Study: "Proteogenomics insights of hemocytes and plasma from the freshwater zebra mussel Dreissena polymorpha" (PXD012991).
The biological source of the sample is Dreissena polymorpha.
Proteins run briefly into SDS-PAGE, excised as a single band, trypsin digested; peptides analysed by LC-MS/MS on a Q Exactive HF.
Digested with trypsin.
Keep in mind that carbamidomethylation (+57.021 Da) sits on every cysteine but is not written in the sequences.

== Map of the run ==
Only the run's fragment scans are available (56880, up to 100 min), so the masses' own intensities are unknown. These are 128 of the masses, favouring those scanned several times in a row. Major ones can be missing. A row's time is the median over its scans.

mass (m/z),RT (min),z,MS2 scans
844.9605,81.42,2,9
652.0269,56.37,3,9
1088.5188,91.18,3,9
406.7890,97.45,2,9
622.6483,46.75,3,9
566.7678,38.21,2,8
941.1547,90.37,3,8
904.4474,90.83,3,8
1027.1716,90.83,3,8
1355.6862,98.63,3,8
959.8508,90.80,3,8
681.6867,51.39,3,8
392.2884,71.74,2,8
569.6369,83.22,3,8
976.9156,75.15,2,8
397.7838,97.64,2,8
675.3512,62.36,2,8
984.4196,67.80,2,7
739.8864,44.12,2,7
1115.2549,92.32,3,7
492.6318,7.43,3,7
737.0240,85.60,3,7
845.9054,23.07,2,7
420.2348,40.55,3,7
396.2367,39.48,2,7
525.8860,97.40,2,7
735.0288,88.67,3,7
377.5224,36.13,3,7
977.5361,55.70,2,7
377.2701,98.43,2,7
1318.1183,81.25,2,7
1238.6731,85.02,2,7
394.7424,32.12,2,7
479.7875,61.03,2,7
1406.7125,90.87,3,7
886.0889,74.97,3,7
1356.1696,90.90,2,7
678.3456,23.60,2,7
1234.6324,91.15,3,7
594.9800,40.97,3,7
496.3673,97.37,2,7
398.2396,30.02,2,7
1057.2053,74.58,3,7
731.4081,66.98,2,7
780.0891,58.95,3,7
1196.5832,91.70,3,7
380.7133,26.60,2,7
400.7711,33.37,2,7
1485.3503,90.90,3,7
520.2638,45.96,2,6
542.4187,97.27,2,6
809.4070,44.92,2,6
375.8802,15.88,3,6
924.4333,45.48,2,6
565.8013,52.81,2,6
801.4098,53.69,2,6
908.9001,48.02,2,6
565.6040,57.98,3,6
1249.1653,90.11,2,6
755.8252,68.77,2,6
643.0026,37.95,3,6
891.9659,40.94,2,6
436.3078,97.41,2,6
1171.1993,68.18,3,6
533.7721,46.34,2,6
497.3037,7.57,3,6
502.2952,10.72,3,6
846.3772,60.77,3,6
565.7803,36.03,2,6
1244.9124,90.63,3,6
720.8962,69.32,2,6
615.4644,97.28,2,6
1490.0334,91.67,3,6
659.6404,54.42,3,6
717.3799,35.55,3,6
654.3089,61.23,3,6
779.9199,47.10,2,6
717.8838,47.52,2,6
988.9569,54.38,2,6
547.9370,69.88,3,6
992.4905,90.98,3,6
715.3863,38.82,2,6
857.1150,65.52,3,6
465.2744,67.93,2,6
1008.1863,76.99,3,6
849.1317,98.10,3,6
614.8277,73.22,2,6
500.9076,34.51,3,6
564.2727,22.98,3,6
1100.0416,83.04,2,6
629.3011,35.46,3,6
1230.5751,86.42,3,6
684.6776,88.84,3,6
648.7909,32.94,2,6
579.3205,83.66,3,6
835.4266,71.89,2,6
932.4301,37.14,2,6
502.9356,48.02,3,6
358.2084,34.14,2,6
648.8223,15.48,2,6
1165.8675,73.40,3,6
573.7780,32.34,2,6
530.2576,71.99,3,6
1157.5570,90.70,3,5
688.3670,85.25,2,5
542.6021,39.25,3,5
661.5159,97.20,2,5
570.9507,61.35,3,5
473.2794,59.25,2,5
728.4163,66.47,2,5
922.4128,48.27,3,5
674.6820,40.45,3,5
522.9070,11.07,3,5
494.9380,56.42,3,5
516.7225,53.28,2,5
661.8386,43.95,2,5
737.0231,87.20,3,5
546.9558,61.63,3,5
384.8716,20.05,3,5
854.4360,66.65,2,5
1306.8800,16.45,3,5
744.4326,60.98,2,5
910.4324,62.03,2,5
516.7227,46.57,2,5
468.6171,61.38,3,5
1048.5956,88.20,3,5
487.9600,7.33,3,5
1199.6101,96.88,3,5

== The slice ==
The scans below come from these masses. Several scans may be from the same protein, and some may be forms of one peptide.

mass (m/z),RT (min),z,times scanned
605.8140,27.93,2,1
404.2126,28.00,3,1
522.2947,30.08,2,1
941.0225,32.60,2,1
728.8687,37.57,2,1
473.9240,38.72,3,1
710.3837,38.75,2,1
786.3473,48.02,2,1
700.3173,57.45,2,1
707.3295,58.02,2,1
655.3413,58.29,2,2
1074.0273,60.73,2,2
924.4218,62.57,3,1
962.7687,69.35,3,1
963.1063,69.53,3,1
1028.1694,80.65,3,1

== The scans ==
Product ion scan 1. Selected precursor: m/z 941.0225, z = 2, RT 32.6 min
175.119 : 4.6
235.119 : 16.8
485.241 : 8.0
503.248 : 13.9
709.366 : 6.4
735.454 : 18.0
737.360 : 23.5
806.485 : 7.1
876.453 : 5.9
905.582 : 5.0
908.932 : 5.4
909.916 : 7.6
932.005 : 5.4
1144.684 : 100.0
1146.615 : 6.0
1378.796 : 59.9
Best match: KASSEPHPAAVAPVAPVPR, probable
Protein: RING-type E3 ubiquitin transferase (DPMN_118871, A0A9D4JQP1)
Fragment matches:
175.12,y1
235.12,int. PH
485.24,b5-H2O
503.25,b5
709.37,a7
735.45,y7
737.36,b7
806.49,y8
932.01,p-H2O^2
1144.68,y12
1378.80,y14

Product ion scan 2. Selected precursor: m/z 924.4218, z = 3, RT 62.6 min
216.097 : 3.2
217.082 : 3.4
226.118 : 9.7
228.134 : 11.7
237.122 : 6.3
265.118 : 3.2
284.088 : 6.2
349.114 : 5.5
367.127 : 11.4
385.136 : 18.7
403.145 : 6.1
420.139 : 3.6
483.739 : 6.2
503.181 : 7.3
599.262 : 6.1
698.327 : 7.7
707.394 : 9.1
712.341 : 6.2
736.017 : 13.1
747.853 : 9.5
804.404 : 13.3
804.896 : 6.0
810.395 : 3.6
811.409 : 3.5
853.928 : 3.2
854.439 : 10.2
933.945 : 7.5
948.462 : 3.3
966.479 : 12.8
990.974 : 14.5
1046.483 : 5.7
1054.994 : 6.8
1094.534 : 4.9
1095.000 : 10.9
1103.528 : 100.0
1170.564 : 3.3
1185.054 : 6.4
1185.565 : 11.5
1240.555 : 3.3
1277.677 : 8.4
Best match: EGDTYPQNCVIVQWDSGDRNVYR, secure
Protein: RING-type E3 ubiquitin transferase (DPMN_118871, A0A9D4JQP1)
Fragment matches:
217.08,int. DT
226.12,int. PQ
228.13,int. VQ
237.12,int. TY-CO
265.12,int. TY
284.09,b3-H2O
385.14,b4-H2O
403.15,b4
483.74,y8^2
599.26,int. PQNCV
698.33,y11^2
707.39,y5
712.34,int. PQNCVI
747.85,y12^2
804.40,y13^2
853.93,y14^2
933.95,y15^2
948.46,y8-H2O
966.48,y8
990.97,y16^2
1046.48,y17-NH3^2
1054.99,y17^2
1094.53,y18-H2O^2
1095.00,y18-NH3^2
1103.53,y18^2
1185.05,y19^2
1185.57,y19^2 M+1

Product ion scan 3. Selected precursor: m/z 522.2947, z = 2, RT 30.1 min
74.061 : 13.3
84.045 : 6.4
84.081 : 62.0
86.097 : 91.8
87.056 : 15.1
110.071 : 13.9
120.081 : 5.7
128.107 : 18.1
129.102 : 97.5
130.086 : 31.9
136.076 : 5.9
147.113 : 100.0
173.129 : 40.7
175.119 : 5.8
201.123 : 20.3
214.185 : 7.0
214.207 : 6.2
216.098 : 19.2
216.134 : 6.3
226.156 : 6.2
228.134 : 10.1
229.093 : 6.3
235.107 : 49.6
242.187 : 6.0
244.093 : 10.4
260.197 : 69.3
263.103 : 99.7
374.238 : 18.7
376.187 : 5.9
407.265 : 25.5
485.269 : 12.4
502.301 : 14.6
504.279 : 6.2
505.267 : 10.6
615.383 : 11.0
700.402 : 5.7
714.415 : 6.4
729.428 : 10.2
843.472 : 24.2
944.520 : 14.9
Best match: VTNNLQNLK, secure
Protein: RING-type E3 ubiquitin transferase (DPMN_118871, A0A9D4JQP1)
Fragment matches:
74.06,Imm-T
84.05,Imm-Q-NH3
84.08,Imm-K-NH3
86.10,Imm-L/I
87.06,Imm-N
129.10,y1-H2O
130.09,y1-NH3
147.11,y1
173.13,a2
201.12,b2
216.10,int. TN
228.13,int. NL
229.09,int. NN
242.19,y2-H2O
260.20,y2
374.24,y3
485.27,y4-NH3
502.30,y4
615.38,y5
729.43,y6
843.47,y7
944.52,y8

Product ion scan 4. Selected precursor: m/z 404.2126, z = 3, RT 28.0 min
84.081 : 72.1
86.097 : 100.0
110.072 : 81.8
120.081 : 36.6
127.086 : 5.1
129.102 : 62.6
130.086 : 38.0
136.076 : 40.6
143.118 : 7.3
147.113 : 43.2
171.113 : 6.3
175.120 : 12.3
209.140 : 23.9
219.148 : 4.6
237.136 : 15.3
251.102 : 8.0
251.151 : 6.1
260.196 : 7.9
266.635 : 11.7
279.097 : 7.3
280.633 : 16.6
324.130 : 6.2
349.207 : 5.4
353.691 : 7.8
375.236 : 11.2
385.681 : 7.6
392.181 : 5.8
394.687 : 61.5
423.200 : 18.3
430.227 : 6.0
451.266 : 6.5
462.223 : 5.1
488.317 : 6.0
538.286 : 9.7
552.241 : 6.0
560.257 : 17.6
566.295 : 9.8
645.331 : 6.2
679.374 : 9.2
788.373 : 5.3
Best match: HVADHIDYIK, secure
Protein: Dipeptidase (DPMN_063759, A0A9D4CBJ7)
Fragment matches:
84.08,Imm-K-NH3
86.10,Imm-L/I
110.07,Imm-H
129.10,y1-H2O
130.09,y1-NH3
136.08,Imm-Y
143.12,int. VA-CO
147.11,y1
171.11,int. VA
209.14,a2
237.14,b2
251.10,int. DY-CO
251.15,int. HI
260.20,y2
279.10,int. DY
280.63,b5^2
324.13,int. ADH
385.68,b7-H2O^2
392.18,int. IDY
394.69,b7^2
423.20,b4
538.29,y4
560.26,b5
788.37,b7

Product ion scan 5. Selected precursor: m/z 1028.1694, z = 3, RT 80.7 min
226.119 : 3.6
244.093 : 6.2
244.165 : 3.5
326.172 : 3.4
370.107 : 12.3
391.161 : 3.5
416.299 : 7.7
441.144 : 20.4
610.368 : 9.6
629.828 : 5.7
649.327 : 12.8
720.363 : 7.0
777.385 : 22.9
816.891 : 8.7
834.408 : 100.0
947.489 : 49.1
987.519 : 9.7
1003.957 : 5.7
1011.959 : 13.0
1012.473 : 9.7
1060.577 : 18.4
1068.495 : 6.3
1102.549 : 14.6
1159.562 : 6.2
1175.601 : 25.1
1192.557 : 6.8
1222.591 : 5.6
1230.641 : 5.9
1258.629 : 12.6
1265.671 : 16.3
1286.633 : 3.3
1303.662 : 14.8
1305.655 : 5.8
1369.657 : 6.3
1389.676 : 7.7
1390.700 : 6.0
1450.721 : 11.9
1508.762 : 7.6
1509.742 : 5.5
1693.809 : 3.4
Best match: KRPLDYVDDGVMNEFQDLLGGASSTAQR, secure
Protein: RING-type E3 ubiquitin transferase (DPMN_118871, A0A9D4JQP1)
Fragment matches:
244.09,int. NE
326.17,int. PLD
391.16,int. NEF
610.37,b5
629.83,b11^2
649.33,y6
720.36,y7
777.39,y8
816.89,b14^2
834.41,y9
947.49,y10
987.52,b8
1011.96,b17^2
1060.58,y11
1068.50,b18^2
1102.55,b9
1159.56,b10
1175.60,y12
1230.64,a11
1258.63,b11
1286.63,y13-NH3
1303.66,y13
1389.68,b12
1450.72,y14
1693.81,y16

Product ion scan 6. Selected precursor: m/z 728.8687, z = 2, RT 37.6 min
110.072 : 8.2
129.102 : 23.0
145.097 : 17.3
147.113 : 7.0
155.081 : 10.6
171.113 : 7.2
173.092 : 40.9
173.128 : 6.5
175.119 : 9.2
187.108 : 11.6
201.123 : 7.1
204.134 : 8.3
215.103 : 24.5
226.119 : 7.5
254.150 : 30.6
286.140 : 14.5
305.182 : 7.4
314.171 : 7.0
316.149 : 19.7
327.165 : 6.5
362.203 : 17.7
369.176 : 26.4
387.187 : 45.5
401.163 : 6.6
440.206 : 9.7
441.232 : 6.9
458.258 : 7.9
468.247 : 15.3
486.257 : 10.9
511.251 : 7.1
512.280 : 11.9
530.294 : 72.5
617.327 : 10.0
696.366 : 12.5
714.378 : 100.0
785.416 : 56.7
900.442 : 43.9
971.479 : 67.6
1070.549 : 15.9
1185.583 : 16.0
Best match: ATVDVADAPSPAGTGK, secure
Protein: Histone H2A (DPMN_026831, A0A9D4LTB6)
Fragment matches:
129.10,y1-H2O
145.10,a2
147.11,y1
155.08,b2-H2O
171.11,int. VA
173.09,b2
173.13,int. TV-CO
187.11,y2-NH3
201.12,int. TV
204.13,y2
215.10,int. VD
226.12,int. PAG
254.15,b3-H2O
286.14,int. DVA
305.18,y3
314.17,int. VDV
316.15,int. TVD
327.17,int. PAGT
362.20,y4
369.18,b4-H2O
387.19,b4
458.26,a5
468.25,b5-H2O
486.26,b5
511.25,int. PSPAGT
512.28,y6-H2O
530.29,y6
617.33,y7
696.37,y8-H2O
714.38,y8
785.42,y9
900.44,y10
971.48,y11
1070.55,y12
1185.58,y13

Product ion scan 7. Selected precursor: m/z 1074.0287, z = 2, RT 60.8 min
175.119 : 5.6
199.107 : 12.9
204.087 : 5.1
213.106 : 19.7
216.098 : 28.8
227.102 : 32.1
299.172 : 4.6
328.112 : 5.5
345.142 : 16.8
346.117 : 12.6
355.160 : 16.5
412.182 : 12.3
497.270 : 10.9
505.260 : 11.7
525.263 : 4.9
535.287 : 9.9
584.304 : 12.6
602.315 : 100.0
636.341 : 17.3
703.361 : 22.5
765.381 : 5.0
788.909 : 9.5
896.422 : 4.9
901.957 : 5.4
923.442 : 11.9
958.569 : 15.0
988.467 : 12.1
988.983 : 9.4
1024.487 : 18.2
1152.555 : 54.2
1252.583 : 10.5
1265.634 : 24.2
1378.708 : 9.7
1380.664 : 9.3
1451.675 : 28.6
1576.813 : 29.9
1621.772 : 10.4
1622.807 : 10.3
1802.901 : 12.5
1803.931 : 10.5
Best match: SQEPEPTLLGATGYTPPSSSK, secure
Protein: RING-type E3 ubiquitin transferase (DPMN_118871, A0A9D4JQP1)
Fragment matches:
199.11,int. PT
216.10,b2
227.10,int. EP
328.11,b3-NH3
345.14,b3
355.16,int. QEP
505.26,y5
584.30,y6-H2O
602.32,y6
703.36,y7
788.91,y16^2
901.96,y18^2
923.44,y9
1024.49,y10
1152.56,y12
1265.63,y13
1378.71,y14
1576.81,y16
1802.90,y18

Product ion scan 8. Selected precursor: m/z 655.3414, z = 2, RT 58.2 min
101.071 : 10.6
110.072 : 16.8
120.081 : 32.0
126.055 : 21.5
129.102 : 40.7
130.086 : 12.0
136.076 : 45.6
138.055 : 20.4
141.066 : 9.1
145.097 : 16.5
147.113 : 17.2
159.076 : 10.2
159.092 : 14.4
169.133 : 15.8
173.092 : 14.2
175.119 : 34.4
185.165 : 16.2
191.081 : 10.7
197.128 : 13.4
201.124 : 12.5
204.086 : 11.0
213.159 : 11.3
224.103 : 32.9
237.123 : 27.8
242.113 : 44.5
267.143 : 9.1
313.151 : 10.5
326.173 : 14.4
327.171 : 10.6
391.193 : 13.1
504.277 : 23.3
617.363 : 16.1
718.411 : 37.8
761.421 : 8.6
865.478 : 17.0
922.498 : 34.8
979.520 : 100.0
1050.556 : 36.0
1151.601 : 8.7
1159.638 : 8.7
Best match: GTTAGGFTILSER, secure
Protein: Histone H2A (DPMN_026831, A0A9D4LTB6)
Fragment matches:
120.08,Imm-F
141.07,b2-H2O
145.10,int. TA-CO
159.08,b2
173.09,int. TA
175.12,y1
201.12,int. LS
242.11,b3-H2O
313.15,b4-H2O
391.19,y3
504.28,y4
617.36,y5
718.41,y6
865.48,y7
922.50,y8
979.52,y9
1050.56,y10
1151.60,y11

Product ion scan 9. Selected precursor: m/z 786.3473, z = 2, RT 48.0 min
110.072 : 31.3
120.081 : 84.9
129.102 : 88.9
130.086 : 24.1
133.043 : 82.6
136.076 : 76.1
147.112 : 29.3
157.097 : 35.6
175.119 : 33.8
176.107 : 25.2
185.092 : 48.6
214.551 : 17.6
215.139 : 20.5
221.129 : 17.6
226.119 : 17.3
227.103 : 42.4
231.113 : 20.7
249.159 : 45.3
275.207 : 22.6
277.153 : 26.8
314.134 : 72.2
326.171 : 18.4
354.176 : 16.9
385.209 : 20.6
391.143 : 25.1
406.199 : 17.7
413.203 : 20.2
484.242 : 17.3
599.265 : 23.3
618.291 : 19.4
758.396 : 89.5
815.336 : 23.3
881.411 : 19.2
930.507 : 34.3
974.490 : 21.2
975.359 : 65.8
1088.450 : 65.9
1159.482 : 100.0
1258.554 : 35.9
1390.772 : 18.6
Best match: SPEVALCTDCYTR, secure
Protein: RING-type E3 ubiquitin transferase (DPMN_118871, A0A9D4JQP1)
Fragment matches:
133.04,Imm-C(cam)
136.08,Imm-Y
157.10,a2
175.12,y1
185.09,b2
227.10,int. PE
314.13,b3
326.17,int. PEV
385.21,a4
413.20,b4
484.24,b5
599.27,y4
815.34,y6
975.36,y7
1088.45,y8
1159.48,y9
1258.55,y10

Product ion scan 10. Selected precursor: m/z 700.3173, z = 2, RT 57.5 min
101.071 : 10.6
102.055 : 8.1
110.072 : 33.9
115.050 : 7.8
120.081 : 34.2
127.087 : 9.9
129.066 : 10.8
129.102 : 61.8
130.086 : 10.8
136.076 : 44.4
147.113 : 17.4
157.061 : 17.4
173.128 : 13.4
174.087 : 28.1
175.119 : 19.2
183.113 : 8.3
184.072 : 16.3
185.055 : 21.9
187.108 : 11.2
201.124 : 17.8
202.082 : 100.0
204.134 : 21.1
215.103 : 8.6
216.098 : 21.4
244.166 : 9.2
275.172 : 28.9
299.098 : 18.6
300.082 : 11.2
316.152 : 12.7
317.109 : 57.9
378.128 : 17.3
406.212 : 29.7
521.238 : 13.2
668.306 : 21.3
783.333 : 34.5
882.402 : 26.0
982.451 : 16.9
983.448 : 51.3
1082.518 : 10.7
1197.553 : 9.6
Best match: NSDVTVDFDMAGK isolated at M+1, secure
Protein: RING-type E3 ubiquitin transferase (DPMN_118871, A0A9D4JQP1)
Fragment matches:
101.07,int. AG-CO
120.08,Imm-F
129.07,int. AG
129.10,y1-H2O
130.09,y1-NH3
147.11,y1
173.13,int. VT-CO
174.09,a2
183.11,int. VT-H2O
184.07,b2-H2O
185.06,b2-NH3
187.11,y2-NH3
201.12,int. VT
202.08,b2
204.13,y2
215.10,int. DV
275.17,y3
299.10,b3-H2O
300.08,b3-NH3
316.15,int. DVT
317.11,b3
378.13,int. DFD
406.21,y4
521.24,y5
668.31,y6
783.33,y7
882.40,y8
983.45,y9
1082.52,y10
1197.55,y11

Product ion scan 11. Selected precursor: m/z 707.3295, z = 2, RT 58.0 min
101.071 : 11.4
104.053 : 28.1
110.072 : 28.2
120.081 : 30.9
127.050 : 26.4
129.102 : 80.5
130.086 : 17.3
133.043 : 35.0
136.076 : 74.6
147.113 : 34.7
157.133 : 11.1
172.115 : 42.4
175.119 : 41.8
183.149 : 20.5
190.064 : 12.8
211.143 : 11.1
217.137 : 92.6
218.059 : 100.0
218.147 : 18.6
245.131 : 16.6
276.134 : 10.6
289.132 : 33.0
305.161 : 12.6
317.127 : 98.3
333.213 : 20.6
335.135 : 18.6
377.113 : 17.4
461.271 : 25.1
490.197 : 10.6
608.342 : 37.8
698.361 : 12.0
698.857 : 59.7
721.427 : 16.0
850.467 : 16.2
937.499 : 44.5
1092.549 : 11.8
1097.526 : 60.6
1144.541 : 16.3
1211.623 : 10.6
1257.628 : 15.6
Best match: CGVCSEIFQSVK, secure
Protein: RING-type E3 ubiquitin transferase (DPMN_118871, A0A9D4JQP1)
Fragment matches:
101.07,Imm-Q
120.08,Imm-F
129.10,y1-H2O
130.09,y1-NH3
133.04,a1
147.11,y1
190.06,a2
218.06,b2
276.13,int. FQ
289.13,a3
317.13,b3
333.21,y3
377.11,int. CSE
461.27,y4
490.20,int. CSEI
608.34,y5
721.43,y6
850.47,y7
937.50,y8
1097.53,y9

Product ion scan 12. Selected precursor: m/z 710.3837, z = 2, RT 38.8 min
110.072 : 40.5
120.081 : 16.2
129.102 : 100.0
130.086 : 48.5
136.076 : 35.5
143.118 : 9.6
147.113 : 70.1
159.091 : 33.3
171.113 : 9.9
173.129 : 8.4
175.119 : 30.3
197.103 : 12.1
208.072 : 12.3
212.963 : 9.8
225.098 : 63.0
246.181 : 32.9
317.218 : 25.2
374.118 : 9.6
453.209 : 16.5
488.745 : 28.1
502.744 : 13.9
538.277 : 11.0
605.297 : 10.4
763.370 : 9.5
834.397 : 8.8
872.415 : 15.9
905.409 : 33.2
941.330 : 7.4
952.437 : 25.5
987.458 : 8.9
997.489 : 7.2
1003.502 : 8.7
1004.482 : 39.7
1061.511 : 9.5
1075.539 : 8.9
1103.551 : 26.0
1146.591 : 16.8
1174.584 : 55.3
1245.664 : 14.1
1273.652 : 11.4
Best match: LGYDGRQDVVAVK, secure
Protein: RING-type E3 ubiquitin transferase (DPMN_118871, A0A9D4JQP1)
Fragment matches:
129.10,y1-H2O
130.09,y1-NH3
136.08,Imm-Y
143.12,a2
147.11,y1
171.11,b2
246.18,y2
317.22,y3
453.21,b8^2
502.74,b9^2
905.41,b8
987.46,b9-NH3
1004.48,b9
1103.55,b10
1146.59,a11
1174.58,b11
1245.66,a12
1273.65,b12

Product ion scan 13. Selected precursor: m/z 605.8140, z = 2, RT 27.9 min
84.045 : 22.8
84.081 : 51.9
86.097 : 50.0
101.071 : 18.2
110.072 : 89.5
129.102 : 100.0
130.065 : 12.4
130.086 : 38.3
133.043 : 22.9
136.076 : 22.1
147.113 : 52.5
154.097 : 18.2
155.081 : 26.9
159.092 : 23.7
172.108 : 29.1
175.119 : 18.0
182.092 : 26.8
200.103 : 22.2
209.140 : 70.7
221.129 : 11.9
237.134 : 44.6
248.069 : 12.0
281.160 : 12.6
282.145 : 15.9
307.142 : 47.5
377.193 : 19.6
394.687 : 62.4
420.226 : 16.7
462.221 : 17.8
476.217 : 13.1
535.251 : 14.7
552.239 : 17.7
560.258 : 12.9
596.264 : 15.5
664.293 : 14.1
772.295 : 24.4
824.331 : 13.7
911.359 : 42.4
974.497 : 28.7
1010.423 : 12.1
The same neutral mass as scan 4, at another charge and at about the same time. Shared peaks include that scan's b2, b5, b7^2 and y1.
Best match: HVADHIDYIK, secure
Protein: Dipeptidase (DPMN_063759, A0A9D4CBJ7)
Fragment matches:
84.08,Imm-K-NH3
86.10,Imm-L/I
110.07,Imm-H
129.10,y1-H2O
130.09,y1-NH3
136.08,Imm-Y
147.11,y1
209.14,a2
237.13,b2
394.69,b7^2
476.22,b8^2
560.26,b5
974.50,y8
Another precursor seems to contribute: QAVSCEDLCK (2+), giving b2 200.10, y2 307.14, y3 420.23, y4 535.25, y5 664.29, y6 824.33, y7 911.36, y8 1010.42

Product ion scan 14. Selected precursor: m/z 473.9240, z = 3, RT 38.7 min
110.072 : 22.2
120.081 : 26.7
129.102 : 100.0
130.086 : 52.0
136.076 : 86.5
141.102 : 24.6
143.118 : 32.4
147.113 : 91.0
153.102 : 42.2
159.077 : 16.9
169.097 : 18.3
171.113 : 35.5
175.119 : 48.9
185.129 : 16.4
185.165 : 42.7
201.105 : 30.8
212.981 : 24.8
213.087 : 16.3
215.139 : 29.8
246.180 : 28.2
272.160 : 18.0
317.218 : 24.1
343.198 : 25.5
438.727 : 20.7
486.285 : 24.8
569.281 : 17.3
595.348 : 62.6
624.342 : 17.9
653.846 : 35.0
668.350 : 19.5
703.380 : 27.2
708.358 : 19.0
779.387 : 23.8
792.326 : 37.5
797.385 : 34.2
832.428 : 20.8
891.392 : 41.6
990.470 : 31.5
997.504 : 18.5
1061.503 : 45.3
The same neutral mass as scan 12, in a different charge state and at about the same time. Shared peaks include that scan's b2, y1, y2 and y3.
Best match: LGYDGRQDVVAVK, secure
Protein: RING-type E3 ubiquitin transferase (DPMN_118871, A0A9D4JQP1)
Fragment matches:
129.10,y1-H2O
130.09,y1-NH3
136.08,Imm-Y
143.12,a2
147.11,y1
153.10,b2-H2O
171.11,b2
246.18,y2
317.22,y3
486.29,y9^2
653.85,y12^2
Another precursor seems to contribute: VLPDSLEVQHER (3+), giving y1 175.12, y4 569.28, y5 668.35, y6 797.39, y8 997.50

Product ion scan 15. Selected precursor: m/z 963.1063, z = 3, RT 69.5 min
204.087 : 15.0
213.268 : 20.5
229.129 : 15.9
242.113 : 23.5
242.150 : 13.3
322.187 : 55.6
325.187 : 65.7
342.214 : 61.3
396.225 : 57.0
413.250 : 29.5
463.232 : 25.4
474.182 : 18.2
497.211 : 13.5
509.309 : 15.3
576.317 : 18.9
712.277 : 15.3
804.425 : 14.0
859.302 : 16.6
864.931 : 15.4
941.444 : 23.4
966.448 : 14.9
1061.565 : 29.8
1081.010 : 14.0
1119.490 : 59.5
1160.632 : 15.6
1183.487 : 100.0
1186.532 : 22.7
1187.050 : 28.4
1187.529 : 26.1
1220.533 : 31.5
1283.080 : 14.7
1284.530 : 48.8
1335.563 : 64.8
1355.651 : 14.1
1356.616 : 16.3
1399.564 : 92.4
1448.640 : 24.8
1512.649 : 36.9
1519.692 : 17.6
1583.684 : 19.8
Best match: GPSWSPDFGDQDGGEGHVGTVVEICGVK isolated at M+1, probable
Protein: RING-type E3 ubiquitin transferase (DPMN_118871, A0A9D4JQP1)
Fragment matches:
242.11,b3
463.23,y4
497.21,b5-H2O
576.32,y5
804.43,y7
1061.57,y10
1160.63,y11
1186.53,y23^2

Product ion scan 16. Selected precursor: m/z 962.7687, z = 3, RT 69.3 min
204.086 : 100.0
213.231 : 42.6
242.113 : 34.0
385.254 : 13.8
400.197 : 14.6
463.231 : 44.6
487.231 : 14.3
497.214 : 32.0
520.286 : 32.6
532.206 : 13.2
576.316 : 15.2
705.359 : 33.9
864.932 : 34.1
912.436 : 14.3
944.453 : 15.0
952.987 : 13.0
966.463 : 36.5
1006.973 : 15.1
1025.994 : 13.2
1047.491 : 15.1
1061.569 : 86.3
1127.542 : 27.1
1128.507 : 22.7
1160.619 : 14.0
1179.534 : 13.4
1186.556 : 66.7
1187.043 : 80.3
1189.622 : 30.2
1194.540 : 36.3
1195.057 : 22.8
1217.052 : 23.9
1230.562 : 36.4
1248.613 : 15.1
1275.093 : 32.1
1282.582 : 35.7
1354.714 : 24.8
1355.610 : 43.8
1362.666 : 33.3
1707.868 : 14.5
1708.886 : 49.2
Best match: GPSWSPDFGDQDGGEGHVGTVVEICGVK, probable
Protein: RING-type E3 ubiquitin transferase (DPMN_118871, A0A9D4JQP1)
Fragment matches:
242.11,b3
463.23,y4
497.21,b5-H2O
532.21,int. PDFGD
576.32,y5
705.36,y6
912.44,y18-NH3^2
1006.97,y20^2
1061.57,y10
1160.62,y11
1186.56,y23^2
1354.71,y13

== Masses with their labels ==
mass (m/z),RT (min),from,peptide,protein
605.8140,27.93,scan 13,HVADHIDYIK,Dipeptidase (A0A9D4CBJ7)
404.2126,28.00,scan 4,HVADHIDYIK,Dipeptidase (A0A9D4CBJ7)
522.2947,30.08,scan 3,VTNNLQNLK,RING-type E3 ubiquitin transferase (A0A9D4JQP1)
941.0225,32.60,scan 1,KASSEPHPAAVAPVAPVPR,RING-type E3 ubiquitin transferase (A0A9D4JQP1)
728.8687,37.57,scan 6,ATVDVADAPSPAGTGK,Histone H2A (A0A9D4LTB6)
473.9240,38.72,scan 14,LGYDGRQDVVAVK,RING-type E3 ubiquitin transferase (A0A9D4JQP1)
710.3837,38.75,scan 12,LGYDGRQDVVAVK,RING-type E3 ubiquitin transferase (A0A9D4JQP1)
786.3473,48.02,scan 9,SPEVALCTDCYTR,RING-type E3 ubiquitin transferase (A0A9D4JQP1)
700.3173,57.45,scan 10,NSDVTVDFDMAGK isolated at M+1,RING-type E3 ubiquitin transferase (A0A9D4JQP1)
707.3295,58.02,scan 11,CGVCSEIFQSVK,RING-type E3 ubiquitin transferase (A0A9D4JQP1)
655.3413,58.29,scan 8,GTTAGGFTILSER,Histone H2A (A0A9D4LTB6)
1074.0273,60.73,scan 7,SQEPEPTLLGATGYTPPSSSK,RING-type E3 ubiquitin transferase (A0A9D4JQP1)
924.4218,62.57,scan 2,EGDTYPQNCVIVQWDSGDRNVYR,RING-type E3 ubiquitin transferase (A0A9D4JQP1)
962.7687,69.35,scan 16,GPSWSPDFGDQDGGEGHVGTVVEICGVK,RING-type E3 ubiquitin transferase (A0A9D4JQP1)
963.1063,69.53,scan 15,GPSWSPDFGDQDGGEGHVGTVVEICGVK isolated at M+1,RING-type E3 ubiquitin transferase (A0A9D4JQP1)
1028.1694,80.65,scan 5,KRPLDYVDDGVMNEFQDLLGGASSTAQR,RING-type E3 ubiquitin transferase (A0A9D4JQP1)

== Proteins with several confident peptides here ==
- Scans 1, 2, 3, 5, 7, 9, 10, 11, 12, 14, 15 and 16: 10 peptides of RING-type E3 ubiquitin transferase (DPMN_118871, A0A9D4JQP1). These scans cover residues 12-62, 105-117, 210-222, 247-286, 364-376, 398-406, 797-824 and 936-947 of its 950 residues.
- Scans 6 and 8: 2 peptides of Histone H2A (DPMN_026831, A0A9D4LTB6). These scans cover residues 163-191 of its 370 residues.